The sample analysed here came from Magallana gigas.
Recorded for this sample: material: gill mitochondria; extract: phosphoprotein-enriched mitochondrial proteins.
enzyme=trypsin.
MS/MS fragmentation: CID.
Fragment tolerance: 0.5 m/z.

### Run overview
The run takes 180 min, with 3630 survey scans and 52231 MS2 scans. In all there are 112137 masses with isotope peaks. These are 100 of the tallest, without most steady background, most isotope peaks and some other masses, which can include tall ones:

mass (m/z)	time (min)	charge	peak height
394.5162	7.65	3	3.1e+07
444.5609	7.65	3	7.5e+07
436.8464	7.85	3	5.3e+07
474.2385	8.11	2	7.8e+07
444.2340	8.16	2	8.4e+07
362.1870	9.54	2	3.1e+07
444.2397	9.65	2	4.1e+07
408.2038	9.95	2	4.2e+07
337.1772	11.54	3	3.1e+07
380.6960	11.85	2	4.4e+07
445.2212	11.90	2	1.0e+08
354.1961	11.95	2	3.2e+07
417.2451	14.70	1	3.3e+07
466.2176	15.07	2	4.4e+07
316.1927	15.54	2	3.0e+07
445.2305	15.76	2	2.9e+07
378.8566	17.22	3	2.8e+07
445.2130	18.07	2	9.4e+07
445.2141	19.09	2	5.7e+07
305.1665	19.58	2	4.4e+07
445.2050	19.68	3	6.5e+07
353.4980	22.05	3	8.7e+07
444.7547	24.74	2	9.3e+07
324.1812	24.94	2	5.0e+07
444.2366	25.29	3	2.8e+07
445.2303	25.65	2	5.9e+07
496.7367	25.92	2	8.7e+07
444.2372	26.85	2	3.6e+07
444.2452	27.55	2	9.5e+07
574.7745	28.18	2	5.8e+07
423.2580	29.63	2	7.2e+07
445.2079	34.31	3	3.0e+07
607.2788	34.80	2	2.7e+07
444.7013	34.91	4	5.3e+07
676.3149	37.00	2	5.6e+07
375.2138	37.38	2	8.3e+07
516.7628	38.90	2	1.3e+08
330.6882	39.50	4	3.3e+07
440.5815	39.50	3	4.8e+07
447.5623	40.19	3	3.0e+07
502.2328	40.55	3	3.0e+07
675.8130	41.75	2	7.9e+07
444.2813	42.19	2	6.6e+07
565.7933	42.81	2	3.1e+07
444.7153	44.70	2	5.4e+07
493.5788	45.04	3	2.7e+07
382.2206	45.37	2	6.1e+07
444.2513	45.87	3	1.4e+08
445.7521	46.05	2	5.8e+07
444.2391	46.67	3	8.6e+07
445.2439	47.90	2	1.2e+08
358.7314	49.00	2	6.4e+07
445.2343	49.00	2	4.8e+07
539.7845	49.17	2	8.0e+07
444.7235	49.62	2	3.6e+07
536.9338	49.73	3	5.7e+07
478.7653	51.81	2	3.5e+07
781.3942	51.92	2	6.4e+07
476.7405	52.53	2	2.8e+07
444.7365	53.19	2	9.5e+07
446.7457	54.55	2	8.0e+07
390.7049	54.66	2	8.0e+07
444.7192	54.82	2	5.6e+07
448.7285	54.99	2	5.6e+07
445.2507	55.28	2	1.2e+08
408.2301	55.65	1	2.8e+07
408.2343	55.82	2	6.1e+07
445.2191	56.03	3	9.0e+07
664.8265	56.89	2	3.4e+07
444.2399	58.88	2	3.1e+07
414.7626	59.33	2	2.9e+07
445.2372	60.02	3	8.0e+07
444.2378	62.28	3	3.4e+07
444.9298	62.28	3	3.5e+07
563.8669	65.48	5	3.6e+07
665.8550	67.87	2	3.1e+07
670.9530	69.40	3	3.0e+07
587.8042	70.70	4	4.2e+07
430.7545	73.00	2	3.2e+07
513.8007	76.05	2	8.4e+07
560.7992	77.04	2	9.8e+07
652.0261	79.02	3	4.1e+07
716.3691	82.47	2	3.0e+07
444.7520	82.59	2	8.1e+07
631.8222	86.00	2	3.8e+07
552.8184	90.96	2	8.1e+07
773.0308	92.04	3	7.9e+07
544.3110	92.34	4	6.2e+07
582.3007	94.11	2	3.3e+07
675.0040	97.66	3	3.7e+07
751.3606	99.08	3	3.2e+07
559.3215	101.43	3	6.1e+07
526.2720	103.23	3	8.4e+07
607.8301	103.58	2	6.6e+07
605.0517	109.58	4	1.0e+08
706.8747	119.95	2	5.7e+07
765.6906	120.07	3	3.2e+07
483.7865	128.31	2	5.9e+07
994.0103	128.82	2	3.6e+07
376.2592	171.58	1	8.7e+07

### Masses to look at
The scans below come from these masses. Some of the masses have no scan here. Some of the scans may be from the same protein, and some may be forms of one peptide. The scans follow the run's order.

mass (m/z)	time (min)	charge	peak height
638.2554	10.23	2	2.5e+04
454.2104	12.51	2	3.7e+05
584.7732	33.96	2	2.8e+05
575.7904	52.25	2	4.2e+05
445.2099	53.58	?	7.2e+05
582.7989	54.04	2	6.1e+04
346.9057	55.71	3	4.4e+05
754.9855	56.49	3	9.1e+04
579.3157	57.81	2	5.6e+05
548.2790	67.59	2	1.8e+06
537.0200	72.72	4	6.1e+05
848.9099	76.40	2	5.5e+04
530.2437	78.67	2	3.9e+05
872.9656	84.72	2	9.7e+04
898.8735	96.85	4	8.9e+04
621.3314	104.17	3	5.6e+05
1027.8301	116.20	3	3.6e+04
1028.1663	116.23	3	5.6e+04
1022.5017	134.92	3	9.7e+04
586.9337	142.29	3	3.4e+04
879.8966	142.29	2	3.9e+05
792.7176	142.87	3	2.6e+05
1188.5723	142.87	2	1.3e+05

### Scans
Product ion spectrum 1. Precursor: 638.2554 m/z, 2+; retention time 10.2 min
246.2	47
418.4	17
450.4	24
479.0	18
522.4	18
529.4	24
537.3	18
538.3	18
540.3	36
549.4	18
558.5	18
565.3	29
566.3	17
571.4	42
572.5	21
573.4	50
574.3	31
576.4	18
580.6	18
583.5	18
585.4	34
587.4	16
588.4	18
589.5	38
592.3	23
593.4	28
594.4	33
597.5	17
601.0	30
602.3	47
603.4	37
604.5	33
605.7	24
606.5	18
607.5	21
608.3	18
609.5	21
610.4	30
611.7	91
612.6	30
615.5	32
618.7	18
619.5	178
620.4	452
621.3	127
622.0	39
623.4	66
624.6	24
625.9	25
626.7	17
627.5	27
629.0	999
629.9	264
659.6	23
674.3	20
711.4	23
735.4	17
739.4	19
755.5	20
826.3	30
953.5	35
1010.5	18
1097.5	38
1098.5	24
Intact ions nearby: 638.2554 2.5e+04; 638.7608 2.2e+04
Assignment: KYSASC[Propionamide]NQGSC[Carbamidomethyl]
Posterior probability: 35%
Other possibilities: none close
Marked peaks: {"b4": 450.4, "y5": 565.3, "precursor-H2O^2": 629.0, "b6": 711.4, "y7": 826.3, "b8": 953.5, "b10": 1097.5, "b10+i": 1098.5}

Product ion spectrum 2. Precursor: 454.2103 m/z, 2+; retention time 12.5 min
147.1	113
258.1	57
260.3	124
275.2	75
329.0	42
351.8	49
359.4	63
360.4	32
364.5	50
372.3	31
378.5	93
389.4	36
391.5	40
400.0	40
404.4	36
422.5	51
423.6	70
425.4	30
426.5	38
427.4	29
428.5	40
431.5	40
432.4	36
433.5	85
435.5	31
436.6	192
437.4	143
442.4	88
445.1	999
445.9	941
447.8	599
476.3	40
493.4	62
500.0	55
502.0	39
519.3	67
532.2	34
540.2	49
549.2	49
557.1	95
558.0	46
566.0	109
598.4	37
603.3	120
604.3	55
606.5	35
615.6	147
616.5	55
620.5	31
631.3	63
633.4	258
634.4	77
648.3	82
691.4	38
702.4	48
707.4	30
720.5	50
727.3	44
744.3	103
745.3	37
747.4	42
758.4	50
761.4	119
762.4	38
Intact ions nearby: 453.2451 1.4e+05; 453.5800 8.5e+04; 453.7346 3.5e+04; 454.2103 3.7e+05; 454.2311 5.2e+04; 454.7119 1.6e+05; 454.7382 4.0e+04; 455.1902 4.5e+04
Assignment: C[Carbamidomethyl]NNC[Carbamidomethyl]VIK
Posterior probability: 99%
Other possibilities: none close
Marked peaks: {"y1": 147.1, "b2-NH3": 258.1, "y2": 260.3, "b2": 275.2, "y3": 359.4, "precursor-H2O^2": 445.1, "y4": 519.3, "b4-NH3": 532.2, "b4": 549.2, "b5-NH3": 631.3, "y5": 633.4, "y5+i": 634.4, "b5": 648.3, "b6-NH3": 744.3, "b6-NH3+i": 745.3, "y6": 747.4, "b6": 761.4, "b6+i": 762.4}

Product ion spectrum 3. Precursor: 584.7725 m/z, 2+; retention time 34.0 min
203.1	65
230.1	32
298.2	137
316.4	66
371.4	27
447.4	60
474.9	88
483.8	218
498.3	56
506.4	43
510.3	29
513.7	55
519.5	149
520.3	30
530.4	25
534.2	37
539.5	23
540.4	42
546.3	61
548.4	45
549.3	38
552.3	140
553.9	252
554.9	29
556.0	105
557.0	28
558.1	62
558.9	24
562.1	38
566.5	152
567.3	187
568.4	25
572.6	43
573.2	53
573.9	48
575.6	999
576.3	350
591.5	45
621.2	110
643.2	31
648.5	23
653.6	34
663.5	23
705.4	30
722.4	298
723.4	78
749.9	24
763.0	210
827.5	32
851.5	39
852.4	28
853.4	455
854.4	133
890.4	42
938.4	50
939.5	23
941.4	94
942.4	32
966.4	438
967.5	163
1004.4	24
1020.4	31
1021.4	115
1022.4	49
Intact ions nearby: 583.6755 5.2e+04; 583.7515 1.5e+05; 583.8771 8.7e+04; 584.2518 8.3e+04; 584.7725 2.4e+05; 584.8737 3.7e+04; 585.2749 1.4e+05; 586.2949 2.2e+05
Assignment: TTIMTDETEK
Posterior probability: 99%
Other possibilities: none close
Marked peaks: {"b2": 203.1, "b3-H2O": 298.2, "b4": 447.4, "y8-H2O^2": 474.9, "y8^2": 483.8, "b5-H2O": 530.4, "y9^2": 534.2, "b5": 548.4, "precursor-H2O^2": 575.6, "y5": 621.2, "y6": 722.4, "y6+i": 723.4, "y7": 853.4, "y7+i": 854.4, "y8": 966.4, "y8+i": 967.5, "b9-H2O": 1004.4, "b9": 1022.4}

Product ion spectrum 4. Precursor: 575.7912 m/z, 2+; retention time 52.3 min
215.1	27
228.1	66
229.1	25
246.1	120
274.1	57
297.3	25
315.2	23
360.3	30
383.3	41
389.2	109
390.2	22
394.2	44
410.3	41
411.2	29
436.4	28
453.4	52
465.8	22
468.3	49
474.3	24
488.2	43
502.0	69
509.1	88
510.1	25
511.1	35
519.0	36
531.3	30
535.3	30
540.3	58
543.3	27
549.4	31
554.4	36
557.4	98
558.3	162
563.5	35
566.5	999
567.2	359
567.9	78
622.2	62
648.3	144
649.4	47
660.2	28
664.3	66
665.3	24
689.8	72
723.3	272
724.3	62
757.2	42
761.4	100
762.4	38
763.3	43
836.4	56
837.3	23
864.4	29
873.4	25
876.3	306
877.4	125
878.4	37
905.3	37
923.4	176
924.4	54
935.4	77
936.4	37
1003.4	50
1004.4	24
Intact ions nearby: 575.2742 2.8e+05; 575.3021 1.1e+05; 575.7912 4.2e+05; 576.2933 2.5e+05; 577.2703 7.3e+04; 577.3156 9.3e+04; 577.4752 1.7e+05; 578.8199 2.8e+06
Assignment: LNSITLDSC[Carbamidomethyl]K
Posterior probability: 99%
Other possibilities: none close
Marked peaks: {"b2": 228.1, "b3": 315.2, "y3": 394.2, "b4-H2O": 410.3, "y4": 509.1, "y4+i": 510.1, "b5-H2O": 511.1, "precursor-H2O^2": 566.5, "y5": 622.2, "y6": 723.3, "y6+i": 724.3, "y7": 836.4, "y7+i": 837.3, "y8-H2O": 905.3, "y8": 923.4, "y8+i": 924.4, "b9": 1004.4}

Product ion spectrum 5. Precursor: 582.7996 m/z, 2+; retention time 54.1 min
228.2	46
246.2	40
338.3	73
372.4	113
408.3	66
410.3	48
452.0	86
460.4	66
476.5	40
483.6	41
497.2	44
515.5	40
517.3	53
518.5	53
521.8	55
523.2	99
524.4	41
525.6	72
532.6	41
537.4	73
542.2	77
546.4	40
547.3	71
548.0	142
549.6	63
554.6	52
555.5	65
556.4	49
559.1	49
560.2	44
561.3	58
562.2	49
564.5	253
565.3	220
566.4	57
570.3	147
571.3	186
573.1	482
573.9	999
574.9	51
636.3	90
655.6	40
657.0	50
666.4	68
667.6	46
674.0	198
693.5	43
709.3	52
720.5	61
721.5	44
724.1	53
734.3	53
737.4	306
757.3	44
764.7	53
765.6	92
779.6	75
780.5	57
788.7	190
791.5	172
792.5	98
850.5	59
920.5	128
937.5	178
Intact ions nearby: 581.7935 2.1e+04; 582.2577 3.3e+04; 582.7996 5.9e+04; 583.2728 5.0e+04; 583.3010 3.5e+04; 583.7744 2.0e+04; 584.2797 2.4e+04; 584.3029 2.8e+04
Relative to scan 4, this peptide measures about 14.02 Da heavier. Shared peaks include that scan's b2. Moved by the same mass: that scan's y3 to 408.3, y4 to 523.2, y5 to 636.3, y6 to 737.4, y7 to 850.5.
Assignment: LNSITLDSC[Propionamide]K
Posterior probability: 70%
Other possibilities: none close
Marked peaks: {"b2": 228.2, "y3": 408.3, "b4-H2O": 410.3, "y4": 523.2, "y4+i": 524.4, "precursor-H2O^2": 573.9, "y5": 636.3, "y6": 737.4, "b7": 757.3, "y7": 850.5, "y8-NH3": 920.5, "y8": 937.5}

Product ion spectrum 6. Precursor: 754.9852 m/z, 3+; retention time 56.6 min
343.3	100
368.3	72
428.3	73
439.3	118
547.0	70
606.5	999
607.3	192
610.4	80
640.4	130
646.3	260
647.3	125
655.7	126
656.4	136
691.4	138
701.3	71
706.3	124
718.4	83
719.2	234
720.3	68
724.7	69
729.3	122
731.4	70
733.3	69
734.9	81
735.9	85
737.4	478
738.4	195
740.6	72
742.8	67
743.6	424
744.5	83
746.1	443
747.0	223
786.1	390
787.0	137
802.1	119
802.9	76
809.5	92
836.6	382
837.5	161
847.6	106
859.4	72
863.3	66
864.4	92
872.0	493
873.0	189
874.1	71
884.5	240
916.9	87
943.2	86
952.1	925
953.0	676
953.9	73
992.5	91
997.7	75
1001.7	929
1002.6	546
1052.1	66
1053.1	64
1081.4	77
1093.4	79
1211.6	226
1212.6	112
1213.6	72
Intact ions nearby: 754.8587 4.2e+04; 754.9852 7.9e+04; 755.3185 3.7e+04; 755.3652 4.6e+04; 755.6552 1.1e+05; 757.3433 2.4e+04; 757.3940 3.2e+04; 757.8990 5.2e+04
Assignment: C[Carbamidomethyl]TVC[Carbamidomethyl]ATGMYDKESNPEC[Carbamidomethyl]IK
Posterior probability: 99%
Other possibilities: none close
Marked peaks: {"b3-H2O": 343.3, "y10^2": 610.4, "y5": 646.3, "y5+i": 647.3, "b13-H2O^2": 743.6, "y13^2": 786.1, "b14^2": 809.5, "y14^2": 836.6, "y7": 847.6, "y15^2": 872.0, "y16^2": 952.1, "y17-H2O^2": 992.5, "y17^2": 1001.7, "y18^2": 1052.1}

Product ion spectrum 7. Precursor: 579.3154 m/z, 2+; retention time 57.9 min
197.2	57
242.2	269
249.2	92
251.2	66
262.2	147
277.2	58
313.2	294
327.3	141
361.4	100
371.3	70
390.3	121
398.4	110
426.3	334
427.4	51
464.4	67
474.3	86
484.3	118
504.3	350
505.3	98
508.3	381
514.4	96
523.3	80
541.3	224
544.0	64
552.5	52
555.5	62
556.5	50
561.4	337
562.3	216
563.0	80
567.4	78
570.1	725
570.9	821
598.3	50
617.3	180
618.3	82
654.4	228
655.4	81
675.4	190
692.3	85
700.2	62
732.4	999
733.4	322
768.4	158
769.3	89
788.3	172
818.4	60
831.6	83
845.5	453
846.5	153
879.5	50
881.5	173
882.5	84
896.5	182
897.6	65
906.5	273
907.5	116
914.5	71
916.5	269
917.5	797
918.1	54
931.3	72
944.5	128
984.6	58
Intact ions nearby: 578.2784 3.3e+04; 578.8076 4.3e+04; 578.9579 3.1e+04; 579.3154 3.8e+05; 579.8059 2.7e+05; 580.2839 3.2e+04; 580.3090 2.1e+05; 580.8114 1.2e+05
Assignment: AAVAIDLNQSR
Posterior probability: 99%
Other possibilities: none close
Marked peaks: {"b3": 242.2, "y2": 262.2, "b4": 313.2, "y3": 390.3, "b5": 426.3, "b5+i": 427.4, "y4": 504.3, "y4+i": 505.3, "y9^2": 508.3, "b6-H2O": 523.3, "b6": 541.3, "y10^2": 544.0, "precursor-H2O^2": 570.1, "y5": 617.3, "y5+i": 618.3, "b7": 654.4, "b7+i": 655.4, "y6": 732.4, "y6+i": 733.4, "b8": 768.4, "b8+i": 769.3, "y7": 845.5, "y7+i": 846.5, "b9-NH3": 879.5, "b9": 896.5, "b9+i": 897.6, "y8": 916.5}

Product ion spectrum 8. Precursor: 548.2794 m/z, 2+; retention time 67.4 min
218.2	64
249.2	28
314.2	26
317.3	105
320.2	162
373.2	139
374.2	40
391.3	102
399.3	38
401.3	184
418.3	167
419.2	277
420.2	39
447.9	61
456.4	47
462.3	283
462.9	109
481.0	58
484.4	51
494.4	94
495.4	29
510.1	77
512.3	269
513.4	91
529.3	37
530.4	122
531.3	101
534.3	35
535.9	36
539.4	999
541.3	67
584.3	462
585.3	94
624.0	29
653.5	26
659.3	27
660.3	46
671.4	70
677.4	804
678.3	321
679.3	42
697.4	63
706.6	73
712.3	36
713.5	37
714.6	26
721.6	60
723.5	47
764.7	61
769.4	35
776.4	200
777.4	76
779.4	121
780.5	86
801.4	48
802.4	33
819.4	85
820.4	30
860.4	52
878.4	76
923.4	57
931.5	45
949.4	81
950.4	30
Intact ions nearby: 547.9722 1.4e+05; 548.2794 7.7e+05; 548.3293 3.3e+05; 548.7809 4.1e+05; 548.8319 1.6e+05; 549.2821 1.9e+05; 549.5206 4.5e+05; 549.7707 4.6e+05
Assignment: GDFVQMTVAK
Posterior probability: 99%
Other possibilities: none close
Marked peaks: {"y2": 218.2, "y3": 317.3, "b3": 320.2, "a4": 391.3, "y4-NH3 or b4-H2O": 401.3, "y4": 418.3, "b4": 419.2, "b4+i": 420.2, "y8^2": 462.3, "b5-H2O": 529.3, "precursor-H2O^2": 539.4, "y6-H2O": 659.3, "y6": 677.4, "y7": 776.4, "y7+i": 777.4, "b7": 779.4, "b8-H2O": 860.4, "b8": 878.4, "b9-H2O": 931.5, "b9": 949.4, "b9+i": 950.4}

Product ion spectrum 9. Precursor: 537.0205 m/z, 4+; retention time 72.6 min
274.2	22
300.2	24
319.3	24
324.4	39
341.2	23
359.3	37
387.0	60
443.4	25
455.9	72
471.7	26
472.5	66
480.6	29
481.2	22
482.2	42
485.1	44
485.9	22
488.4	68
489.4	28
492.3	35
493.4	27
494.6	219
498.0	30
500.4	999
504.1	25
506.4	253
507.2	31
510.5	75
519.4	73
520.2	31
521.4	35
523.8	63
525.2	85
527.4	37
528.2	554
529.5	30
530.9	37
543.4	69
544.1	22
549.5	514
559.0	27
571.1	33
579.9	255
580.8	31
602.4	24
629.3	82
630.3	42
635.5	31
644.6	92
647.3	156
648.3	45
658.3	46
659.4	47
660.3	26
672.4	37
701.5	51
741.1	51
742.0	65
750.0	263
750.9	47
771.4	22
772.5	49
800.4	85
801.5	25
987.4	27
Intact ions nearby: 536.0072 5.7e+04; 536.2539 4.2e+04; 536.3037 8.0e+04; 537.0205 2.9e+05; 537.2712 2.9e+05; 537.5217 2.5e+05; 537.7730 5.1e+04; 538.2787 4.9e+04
Assignment: VGTEIFPNEFTSADGKPAHK
Posterior probability: 99%
Other possibilities: none close
Marked peaks: {"y14^3": 500.4, "y10^2": 506.4, "y15^3": 549.5, "y11^2": 579.9, "b6-H2O": 629.3, "b6-H2O+i": 630.3, "y12^2": 644.6, "b6": 647.3, "b6+i": 648.3, "y14^2": 750.0, "b9": 987.4}

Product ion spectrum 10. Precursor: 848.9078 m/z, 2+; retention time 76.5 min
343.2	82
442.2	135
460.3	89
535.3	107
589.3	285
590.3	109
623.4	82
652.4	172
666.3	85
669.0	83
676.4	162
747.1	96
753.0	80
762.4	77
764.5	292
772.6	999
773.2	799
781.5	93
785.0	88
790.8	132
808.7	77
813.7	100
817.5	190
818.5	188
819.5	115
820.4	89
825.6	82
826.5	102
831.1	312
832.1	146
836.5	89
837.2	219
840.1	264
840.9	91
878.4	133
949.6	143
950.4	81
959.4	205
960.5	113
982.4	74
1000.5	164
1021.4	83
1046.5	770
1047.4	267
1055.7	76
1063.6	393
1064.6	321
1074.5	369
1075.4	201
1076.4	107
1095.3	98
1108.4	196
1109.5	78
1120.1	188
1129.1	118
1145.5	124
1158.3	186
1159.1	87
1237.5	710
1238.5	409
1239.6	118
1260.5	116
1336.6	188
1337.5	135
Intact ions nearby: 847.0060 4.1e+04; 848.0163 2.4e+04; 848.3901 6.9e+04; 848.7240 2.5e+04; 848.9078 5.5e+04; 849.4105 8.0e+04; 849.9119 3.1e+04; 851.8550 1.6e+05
Assignment: SSSVVYDDPASPTMLK
Posterior probability: 99%
Other possibilities: none close
Marked peaks: {"b4-H2O": 343.2, "b5-H2O": 442.2, "b5": 460.3, "y5": 589.3, "y5+i": 590.3, "b6": 623.4, "y12^2": 669.0, "y6": 676.4, "y14-H2O^2": 753.0, "y14^2": 762.4, "precursor-H2O^2": 840.1, "y9": 959.4, "y9+i": 960.5, "b10": 1021.4, "y10": 1074.5, "y10+i": 1075.4, "b11": 1108.4, "b11+i": 1109.5, "y11": 1237.5, "y11+i": 1238.5, "y12": 1336.6, "y12+i": 1337.5}

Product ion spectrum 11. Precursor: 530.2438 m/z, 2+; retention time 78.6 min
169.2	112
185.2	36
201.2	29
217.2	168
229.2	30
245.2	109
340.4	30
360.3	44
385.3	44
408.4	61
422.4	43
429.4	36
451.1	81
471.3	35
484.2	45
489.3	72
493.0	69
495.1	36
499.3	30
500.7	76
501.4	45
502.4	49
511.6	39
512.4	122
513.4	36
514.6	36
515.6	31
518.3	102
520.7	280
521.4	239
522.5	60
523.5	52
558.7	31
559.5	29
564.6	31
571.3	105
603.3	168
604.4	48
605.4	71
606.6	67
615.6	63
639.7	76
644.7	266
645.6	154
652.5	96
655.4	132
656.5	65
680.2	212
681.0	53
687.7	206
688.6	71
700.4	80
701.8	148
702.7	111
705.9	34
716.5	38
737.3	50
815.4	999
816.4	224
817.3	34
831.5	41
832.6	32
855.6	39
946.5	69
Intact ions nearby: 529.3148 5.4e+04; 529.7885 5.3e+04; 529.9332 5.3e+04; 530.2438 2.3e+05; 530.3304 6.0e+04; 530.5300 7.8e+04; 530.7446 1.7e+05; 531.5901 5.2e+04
Assignment: LMDEYFNK
Posterior probability: 99%
Other possibilities: none close
Marked peaks: {"a2": 217.2, "b2": 245.2, "b3": 360.3, "b4-H2O": 471.3, "b4": 489.3, "precursor-H2O^2": 521.4, "y4": 571.3, "y5": 700.4, "y6": 815.4, "y6+i": 816.4, "y7": 946.5}

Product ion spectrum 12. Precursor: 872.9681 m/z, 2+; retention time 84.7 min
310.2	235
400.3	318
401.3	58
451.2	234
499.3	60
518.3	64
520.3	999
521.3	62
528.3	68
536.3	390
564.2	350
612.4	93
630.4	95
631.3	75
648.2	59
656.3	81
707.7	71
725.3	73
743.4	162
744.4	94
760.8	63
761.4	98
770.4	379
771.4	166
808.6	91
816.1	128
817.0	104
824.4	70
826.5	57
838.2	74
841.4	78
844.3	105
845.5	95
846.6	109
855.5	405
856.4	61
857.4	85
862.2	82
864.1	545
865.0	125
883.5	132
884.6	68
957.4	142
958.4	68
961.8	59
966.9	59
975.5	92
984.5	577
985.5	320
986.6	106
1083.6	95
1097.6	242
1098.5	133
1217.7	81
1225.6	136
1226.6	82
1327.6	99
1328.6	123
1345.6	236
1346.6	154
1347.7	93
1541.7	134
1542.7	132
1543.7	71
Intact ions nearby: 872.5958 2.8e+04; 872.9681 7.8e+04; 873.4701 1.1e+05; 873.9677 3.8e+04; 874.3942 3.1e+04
Assignment: MSLTSGAITLNQQPVGK
Posterior probability: 99%
Other possibilities: none close
Marked peaks: {"y4": 400.3, "y4+i": 401.3, "b5": 520.3, "b5+i": 521.3, "y5": 528.3, "b7-H2O": 630.4, "b7": 648.2, "y6": 656.3, "b8-H2O": 743.4, "b8-H2O+i": 744.4, "b8": 761.4, "y7": 770.4, "y7+i": 771.4, "b9-H2O": 844.3, "precursor-H2O^2": 864.1, "y8": 883.5, "y8+i": 884.6, "b10-H2O": 957.4, "b10-H2O+i": 958.4, "b10": 975.5, "y9": 984.5, "y9+i": 985.5, "y10": 1097.6, "y10+i": 1098.5, "y12": 1225.6, "y12+i": 1226.6, "b13-H2O": 1327.6, "b13-NH3": 1328.6, "b13": 1345.6, "b13+i": 1346.6, "b15": 1541.7, "b15+i": 1542.7}

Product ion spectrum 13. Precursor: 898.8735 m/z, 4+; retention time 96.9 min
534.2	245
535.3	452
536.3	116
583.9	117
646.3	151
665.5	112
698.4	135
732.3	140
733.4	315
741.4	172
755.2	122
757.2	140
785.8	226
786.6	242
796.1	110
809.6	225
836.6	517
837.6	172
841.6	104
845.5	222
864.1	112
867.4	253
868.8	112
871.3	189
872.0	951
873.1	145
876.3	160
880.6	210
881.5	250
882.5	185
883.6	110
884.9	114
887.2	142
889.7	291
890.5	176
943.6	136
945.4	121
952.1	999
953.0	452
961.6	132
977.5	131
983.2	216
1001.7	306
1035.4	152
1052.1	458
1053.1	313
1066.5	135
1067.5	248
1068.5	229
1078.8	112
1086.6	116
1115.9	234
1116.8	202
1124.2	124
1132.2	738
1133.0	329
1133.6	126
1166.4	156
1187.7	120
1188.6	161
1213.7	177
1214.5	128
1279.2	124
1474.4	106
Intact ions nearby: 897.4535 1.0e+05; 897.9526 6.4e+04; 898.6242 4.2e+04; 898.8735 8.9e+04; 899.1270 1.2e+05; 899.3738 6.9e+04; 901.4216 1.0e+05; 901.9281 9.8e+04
Assignment: FVYGHDGMQMYC[Carbamidomethyl]TVC[Carbamidomethyl]ATGMYDKESNPEC[Carbamidomethyl]IK at M+1
Posterior probability: 80%
Other possibilities: FVYGHDGMQMYC[Carbamidomethyl]TVC[Carbamidomethyl]ATGMYDKESN[Deamidated]PEC[Carbamidomethyl]IK (5%)
The extra dalton could be deamidation or an isotope peak.
Marked peaks, assuming the first: {"b10^2": 583.9, "y5": 646.3, "b11^2": 665.5, "y19^3": 755.2, "b13^2": 796.1, "y20^3": 809.6, "y14^2": 836.6, "b14^2": 845.5, "y15^2": 872.0, "y16^2": 952.1, "y17^2": 1001.7, "b9": 1035.4, "y18^2": 1052.1, "y9-H2O": 1086.6, "y19^2": 1132.2, "b10": 1166.4, "y20^2": 1213.7, "y21^2": 1279.2}

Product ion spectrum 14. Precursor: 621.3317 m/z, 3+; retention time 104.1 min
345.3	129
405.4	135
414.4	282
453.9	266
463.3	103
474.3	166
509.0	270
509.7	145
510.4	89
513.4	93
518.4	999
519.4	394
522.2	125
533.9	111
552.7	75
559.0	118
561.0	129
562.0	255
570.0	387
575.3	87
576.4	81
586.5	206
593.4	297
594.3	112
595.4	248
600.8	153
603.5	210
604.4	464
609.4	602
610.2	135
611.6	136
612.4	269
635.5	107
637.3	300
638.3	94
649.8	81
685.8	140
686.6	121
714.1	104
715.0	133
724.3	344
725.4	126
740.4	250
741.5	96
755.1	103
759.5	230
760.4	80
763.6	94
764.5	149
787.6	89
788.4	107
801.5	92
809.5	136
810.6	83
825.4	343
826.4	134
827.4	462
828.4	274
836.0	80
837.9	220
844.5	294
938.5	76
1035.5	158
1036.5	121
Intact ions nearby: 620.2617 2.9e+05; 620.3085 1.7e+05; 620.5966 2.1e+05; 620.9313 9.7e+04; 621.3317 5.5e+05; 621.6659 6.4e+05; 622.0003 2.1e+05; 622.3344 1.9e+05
Assignment: HAIATVFSPLTSYEGIR
Posterior probability: 99%
Other possibilities: none close
Marked peaks: {"y3": 345.3, "b8-H2O^2": 405.4, "b8^2": 414.4, "b9-H2O^2": 453.9, "y4": 474.3, "y9^2": 518.4, "y10-H2O^2": 552.7, "y10^2": 562.0, "b11^2": 570.0, "b6-H2O": 575.3, "b6": 593.4, "b6+i": 594.3, "b12-H2O^2": 604.4, "y11^2": 635.5, "y5": 637.3, "y5+i": 638.3, "y6": 724.3, "y6+i": 725.4, "b7": 740.4, "b7+i": 741.5, "b14^2": 759.5, "y7": 825.4, "y7+i": 826.4, "b8 or y15^2": 827.4, "b16^2": 844.5, "y8": 938.5, "y9": 1035.5, "y9+i": 1036.5}

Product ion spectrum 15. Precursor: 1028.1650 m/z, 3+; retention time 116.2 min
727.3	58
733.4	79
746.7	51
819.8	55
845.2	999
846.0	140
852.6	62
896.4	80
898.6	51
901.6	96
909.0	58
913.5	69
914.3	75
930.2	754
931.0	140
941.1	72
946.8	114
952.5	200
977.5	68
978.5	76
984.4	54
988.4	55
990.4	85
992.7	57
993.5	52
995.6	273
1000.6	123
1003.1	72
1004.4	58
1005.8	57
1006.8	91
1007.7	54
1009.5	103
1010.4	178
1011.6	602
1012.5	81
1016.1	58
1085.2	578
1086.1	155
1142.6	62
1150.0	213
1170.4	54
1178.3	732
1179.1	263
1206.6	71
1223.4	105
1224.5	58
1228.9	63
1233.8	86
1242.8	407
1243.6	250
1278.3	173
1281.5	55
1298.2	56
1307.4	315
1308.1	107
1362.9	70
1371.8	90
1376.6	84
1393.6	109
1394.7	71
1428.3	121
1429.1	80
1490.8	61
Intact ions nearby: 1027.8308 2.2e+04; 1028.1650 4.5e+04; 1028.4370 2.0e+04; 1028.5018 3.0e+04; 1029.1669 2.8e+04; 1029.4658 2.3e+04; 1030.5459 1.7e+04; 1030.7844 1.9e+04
Assignment: LLNQEEGEFYGIPVTDDAIANM[Oxidation]NDLRK at M+1
Posterior probability: 85%
Other possibilities: none close
Marked peaks: {"b6": 727.3, "y15^2": 845.2, "b8-NH3": 896.4, "y16^2": 901.6, "b8": 913.5, "y17^2": 930.2, "y8": 977.5, "y26^3": 990.4, "y18^2": 1011.6, "y19^2": 1085.2, "y20^2": 1150.0, "y21^2": 1178.3, "b10-NH3": 1206.6, "b10": 1223.4, "b10+i": 1224.5, "y22^2": 1242.8, "y23^2": 1307.4, "b12-NH3": 1376.6, "b12": 1393.6, "b12+i": 1394.7, "y25^2": 1428.3, "b13": 1490.8}

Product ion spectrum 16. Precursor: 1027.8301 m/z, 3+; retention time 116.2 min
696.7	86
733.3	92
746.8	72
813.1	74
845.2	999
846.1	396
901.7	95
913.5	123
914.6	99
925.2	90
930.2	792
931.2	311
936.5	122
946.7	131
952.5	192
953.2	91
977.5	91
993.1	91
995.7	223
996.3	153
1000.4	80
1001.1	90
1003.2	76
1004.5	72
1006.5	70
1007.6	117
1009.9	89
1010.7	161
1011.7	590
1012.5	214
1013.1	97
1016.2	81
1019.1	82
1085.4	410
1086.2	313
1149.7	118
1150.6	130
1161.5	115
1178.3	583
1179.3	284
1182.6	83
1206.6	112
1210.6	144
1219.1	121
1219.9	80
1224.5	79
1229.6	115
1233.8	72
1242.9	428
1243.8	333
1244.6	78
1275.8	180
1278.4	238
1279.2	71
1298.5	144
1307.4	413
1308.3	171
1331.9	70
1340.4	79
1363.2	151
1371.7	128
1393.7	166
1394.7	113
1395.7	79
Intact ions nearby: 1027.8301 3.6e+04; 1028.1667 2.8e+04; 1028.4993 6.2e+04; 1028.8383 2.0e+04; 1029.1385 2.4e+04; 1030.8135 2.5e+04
Assignment: LLNQEEGEFYGIPVTDDAIANM[Oxidation]NDLRK
Posterior probability: 99%
Other possibilities: none close
Marked peaks: {"y13^2": 746.8, "y15^2": 845.2, "y16^2": 901.7, "b8": 913.5, "y17^2": 930.2, "y8": 977.5, "y18^2": 1011.7, "y19^2": 1085.4, "y20^2": 1149.7, "y10": 1161.5, "y21^2": 1178.3, "b22^2": 1219.1, "y22-H2O^2": 1233.8, "y22^2": 1242.9, "y23^2": 1307.4, "b12": 1393.7, "b12+i": 1394.7}

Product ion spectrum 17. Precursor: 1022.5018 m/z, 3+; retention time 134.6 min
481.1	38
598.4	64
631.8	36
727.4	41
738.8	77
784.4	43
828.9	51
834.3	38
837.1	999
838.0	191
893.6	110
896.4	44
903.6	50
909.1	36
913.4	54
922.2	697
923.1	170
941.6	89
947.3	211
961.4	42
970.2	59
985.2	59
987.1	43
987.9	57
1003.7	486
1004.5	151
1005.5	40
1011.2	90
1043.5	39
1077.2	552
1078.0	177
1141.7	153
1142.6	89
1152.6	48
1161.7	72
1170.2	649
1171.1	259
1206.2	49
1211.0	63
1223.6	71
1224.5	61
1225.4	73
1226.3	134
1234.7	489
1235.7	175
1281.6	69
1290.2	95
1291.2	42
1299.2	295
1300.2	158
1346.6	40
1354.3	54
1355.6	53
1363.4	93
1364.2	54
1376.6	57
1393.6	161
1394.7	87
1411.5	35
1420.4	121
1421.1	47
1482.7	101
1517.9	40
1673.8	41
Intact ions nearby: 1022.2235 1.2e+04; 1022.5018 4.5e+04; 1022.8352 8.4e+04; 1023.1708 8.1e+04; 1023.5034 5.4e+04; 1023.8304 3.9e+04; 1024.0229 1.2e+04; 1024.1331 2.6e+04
Relative to scan 16, this peptide measures about 15.98 Da lighter. Shared peaks include scan 16's b8 and b12. Moved by the same mass, divided by the ion's charge: that scan's b22^2 to 1211.0, y8 to 961.4, y13^2 to 738.8, y15^2 to 837.1, y16^2 to 893.6.
Assignment: LLNQEEGEFYGIPVTDDAIANMNDLRK
Posterior probability: 99%
Other possibilities: none close
Marked peaks: {"b5": 598.4, "b6": 727.4, "y13^2": 738.8, "b7": 784.4, "y15^2": 837.1, "y16^2": 893.6, "b8-NH3": 896.4, "b8": 913.4, "y17^2": 922.2, "y25^3": 947.3, "y8": 961.4, "y18^2": 1003.7, "b9-NH3": 1043.5, "y19^2": 1077.2, "y20^2": 1141.7, "y21^2": 1170.2, "b22^2": 1211.0, "b10": 1223.6, "b10+i": 1224.5, "y22^2": 1234.7, "y23-H2O^2": 1290.2, "y23^2": 1299.2, "y24^2": 1363.4, "b12-NH3": 1376.6, "b12": 1393.6, "b12+i": 1394.7, "y25^2": 1420.4, "b15-NH3": 1673.8}

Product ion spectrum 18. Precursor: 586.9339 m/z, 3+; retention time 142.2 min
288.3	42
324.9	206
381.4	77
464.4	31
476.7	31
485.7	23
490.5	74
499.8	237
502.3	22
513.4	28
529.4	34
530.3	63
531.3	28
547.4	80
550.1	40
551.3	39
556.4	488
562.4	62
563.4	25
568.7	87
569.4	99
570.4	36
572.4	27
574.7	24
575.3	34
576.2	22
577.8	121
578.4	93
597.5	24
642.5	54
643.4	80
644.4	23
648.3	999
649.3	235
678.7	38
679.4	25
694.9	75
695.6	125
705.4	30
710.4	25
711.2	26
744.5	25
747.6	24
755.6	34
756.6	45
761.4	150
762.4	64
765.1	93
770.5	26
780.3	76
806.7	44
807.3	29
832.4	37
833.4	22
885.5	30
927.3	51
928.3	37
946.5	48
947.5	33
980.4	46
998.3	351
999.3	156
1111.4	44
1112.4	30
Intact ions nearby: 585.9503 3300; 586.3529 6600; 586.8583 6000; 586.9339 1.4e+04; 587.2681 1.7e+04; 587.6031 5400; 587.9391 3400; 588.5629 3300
Assignment: DDGDFTEFALPEQFK
Posterior probability: 99%
Other possibilities: none close
Marked peaks: {"y5^2": 324.9, "b9^2": 499.8, "b5": 550.1, "b10^2": 556.4, "y5": 648.3, "y5+i": 649.3, "y6": 761.4, "y6+i": 762.4, "y13^2": 765.1, "b7": 780.3, "y7": 832.4, "y7+i": 833.4, "b8": 927.3, "b8+i": 928.3, "b9-H2O": 980.4, "b9": 998.3, "b9+i": 999.3, "b10": 1111.4, "b10+i": 1112.4}

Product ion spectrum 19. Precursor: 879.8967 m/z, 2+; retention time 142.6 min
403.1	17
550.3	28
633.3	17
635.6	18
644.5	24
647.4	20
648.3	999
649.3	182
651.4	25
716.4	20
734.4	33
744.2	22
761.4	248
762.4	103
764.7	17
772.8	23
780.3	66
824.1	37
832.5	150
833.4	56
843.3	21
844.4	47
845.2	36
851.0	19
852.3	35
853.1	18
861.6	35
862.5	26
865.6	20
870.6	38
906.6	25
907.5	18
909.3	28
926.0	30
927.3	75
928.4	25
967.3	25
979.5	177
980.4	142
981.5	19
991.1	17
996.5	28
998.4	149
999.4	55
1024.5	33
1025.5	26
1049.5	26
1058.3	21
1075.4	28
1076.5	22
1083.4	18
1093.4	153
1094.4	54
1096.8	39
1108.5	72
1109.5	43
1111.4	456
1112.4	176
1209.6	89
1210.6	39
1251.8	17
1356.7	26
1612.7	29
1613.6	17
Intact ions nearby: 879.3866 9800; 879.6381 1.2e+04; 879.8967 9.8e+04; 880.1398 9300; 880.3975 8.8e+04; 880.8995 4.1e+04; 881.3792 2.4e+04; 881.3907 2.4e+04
The same neutral mass as scan 18, in a different charge state and at about the same time. Shared peaks include that scan's b5, b7, b8, b9, b10, y5, y6 and y7.
Assignment: DDGDFTEFALPEQFK
Posterior probability: 99%
Other possibilities: none close
Marked peaks: {"b4": 403.1, "b5": 550.3, "y5": 648.3, "y5+i": 649.3, "b6": 651.4, "y6": 761.4, "y6+i": 762.4, "b7": 780.3, "y7": 832.5, "y7+i": 833.4, "b8-H2O": 909.3, "b8": 927.3, "b8+i": 928.4, "y8": 979.5, "b9": 998.4, "b9+i": 999.4, "b10-H2O": 1093.4, "b10-H2O+i": 1094.4, "y9": 1108.5, "y9+i": 1109.5, "b10": 1111.4, "b10+i": 1112.4, "y10": 1209.6, "y10+i": 1210.6, "y11": 1356.7, "b14": 1612.7, "b14+i": 1613.6}

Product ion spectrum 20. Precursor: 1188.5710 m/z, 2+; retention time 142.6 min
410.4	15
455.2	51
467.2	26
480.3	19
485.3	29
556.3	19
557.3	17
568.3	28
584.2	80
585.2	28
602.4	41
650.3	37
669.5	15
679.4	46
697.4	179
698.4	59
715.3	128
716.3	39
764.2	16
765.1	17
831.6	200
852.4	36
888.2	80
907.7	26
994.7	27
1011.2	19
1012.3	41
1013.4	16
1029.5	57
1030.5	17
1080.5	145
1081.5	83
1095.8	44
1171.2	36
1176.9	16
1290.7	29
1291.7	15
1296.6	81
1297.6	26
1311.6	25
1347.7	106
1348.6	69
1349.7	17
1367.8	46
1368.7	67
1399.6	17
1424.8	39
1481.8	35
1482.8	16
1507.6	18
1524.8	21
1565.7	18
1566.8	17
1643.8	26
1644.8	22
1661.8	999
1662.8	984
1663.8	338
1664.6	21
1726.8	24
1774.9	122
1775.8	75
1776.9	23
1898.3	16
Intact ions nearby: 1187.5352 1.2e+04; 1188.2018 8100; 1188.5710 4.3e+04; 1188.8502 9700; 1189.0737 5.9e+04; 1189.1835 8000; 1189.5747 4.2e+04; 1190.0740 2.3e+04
Assignment: ESATGGVIPGC[Carbamidomethyl]GPLPMSDGLFWK
Posterior probability: 99%
Other possibilities: none close
Marked peaks: {"y3": 480.3, "b6-H2O": 485.3, "b7-H2O": 584.2, "b7": 602.4, "y5": 650.3, "b8-H2O": 697.4, "b8": 715.3, "b8+i": 716.3, "y15^2": 831.6, "y7": 852.4, "y16^2": 888.2, "y19^2": 994.7, "b11": 1029.5, "b11+i": 1030.5, "y9": 1080.5, "y9+i": 1081.5, "y11": 1290.7, "y11+i": 1291.7, "b14": 1296.6, "b14+i": 1297.6, "y12": 1347.7, "y12+i": 1348.6, "b16": 1524.8, "y15-H2O": 1643.8, "y15": 1661.8, "y15+i": 1662.8, "b18": 1726.8, "y16": 1774.9, "y16+i": 1775.8}

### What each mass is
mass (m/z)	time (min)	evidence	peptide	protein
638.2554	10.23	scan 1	KYSASC[Propionamide]NQGSC[Carbamidomethyl] (only a guess)	Sema domain-containing protein (A0A8W8HRI7), if the peptide is right
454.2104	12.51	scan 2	C[Carbamidomethyl]NNC[Carbamidomethyl]VIK	Adenylyl cyclase-associated protein (K1QI97)
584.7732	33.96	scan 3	TTIMTDETEK	ADAM10 endopeptidase (K1PX12)
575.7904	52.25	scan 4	LNSITLDSC[Carbamidomethyl]K	Adenylyl cyclase-associated protein (K1QI97)
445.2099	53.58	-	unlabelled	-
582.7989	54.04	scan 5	LNSITLDSC[Propionamide]K (uncertain)	Adenylyl cyclase-associated protein (K1QI97), if the peptide is right
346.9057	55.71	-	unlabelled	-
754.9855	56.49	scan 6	C[Carbamidomethyl]TVC[Carbamidomethyl]ATGMYDKESNPEC[Carbamidomethyl]IK	Uncharacterized protein (A0A8W8LF34)
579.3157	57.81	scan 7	AAVAIDLNQSR	U2A'/phosphoprotein 32 family A C-terminal domain-containing protein (A0A8W8K948)
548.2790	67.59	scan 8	GDFVQMTVAK	Uncharacterized protein (A0A8W8LF34)
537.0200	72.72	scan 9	VGTEIFPNEFTSADGKPAHK	Beta-ureidopropionase (A0A8W8JXS5)
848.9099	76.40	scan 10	SSSVVYDDPASPTMLK	ABC transporter G family member 22 (K1RBZ3)
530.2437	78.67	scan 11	LMDEYFNK	Sema domain-containing protein (A0A8W8HRI7)
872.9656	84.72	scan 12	MSLTSGAITLNQQPVGK	ABC transporter G family member 22 (K1RBZ3)
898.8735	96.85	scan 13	FVYGHDGMQMYC[Carbamidomethyl]TVC[Carbamidomethyl]ATGMYDKESNPEC[Carbamidomethyl]IK at M+1 (uncertain)	Uncharacterized protein (A0A8W8LF34)
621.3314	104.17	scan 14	HAIATVFSPLTSYEGIR	Sema domain-containing protein (A0A8W8HRI7)
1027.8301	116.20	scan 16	LLNQEEGEFYGIPVTDDAIANM[Oxidation]NDLRK	Protein kinase C (A0A8W8J680)
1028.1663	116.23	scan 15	LLNQEEGEFYGIPVTDDAIANM[Oxidation]NDLRK at M+1	Protein kinase C (A0A8W8J680)
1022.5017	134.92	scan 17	LLNQEEGEFYGIPVTDDAIANMNDLRK	Protein kinase C (A0A8W8J680)
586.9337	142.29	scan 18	DDGDFTEFALPEQFK	Adenylyl cyclase-associated protein (K1QI97)
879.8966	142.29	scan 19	DDGDFTEFALPEQFK	Adenylyl cyclase-associated protein (K1QI97)
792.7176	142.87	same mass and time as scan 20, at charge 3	ESATGGVIPGC[Carbamidomethyl]GPLPMSDGLFWK	Uncharacterized protein (A0A8W8LF34)
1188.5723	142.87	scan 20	ESATGGVIPGC[Carbamidomethyl]GPLPMSDGLFWK	Uncharacterized protein (A0A8W8LF34)

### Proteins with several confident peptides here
- Scans 2, 4, 18 and 19: 3 peptides of Adenylyl cyclase-associated protein (CGI_10022483, K1QI97, Magallana gigas). These scans cover residues 500-506, 511-520 and 588-602 of its 618 residues. Scan 5 may belong here too.
- Scans 6, 8, 13 and 20: 4 peptides of Uncharacterized protein (A0A8W8LF34, Magallana gigas). These scans cover residues 49-78, 95-117 and 244-253 of its 259 residues.
- Scans 10 and 12: 2 peptides of ABC transporter G family member 22 (CGI_10027693, K1RBZ3, Magallana gigas). These scans cover residues 69-85 and 298-313 of its 651 residues.
- Scans 11 and 14: 2 peptides of Sema domain-containing protein (A0A8W8HRI7, Magallana gigas). These scans cover residues 312-328 and 397-404 of its 526 residues. Scan 1 may belong here too.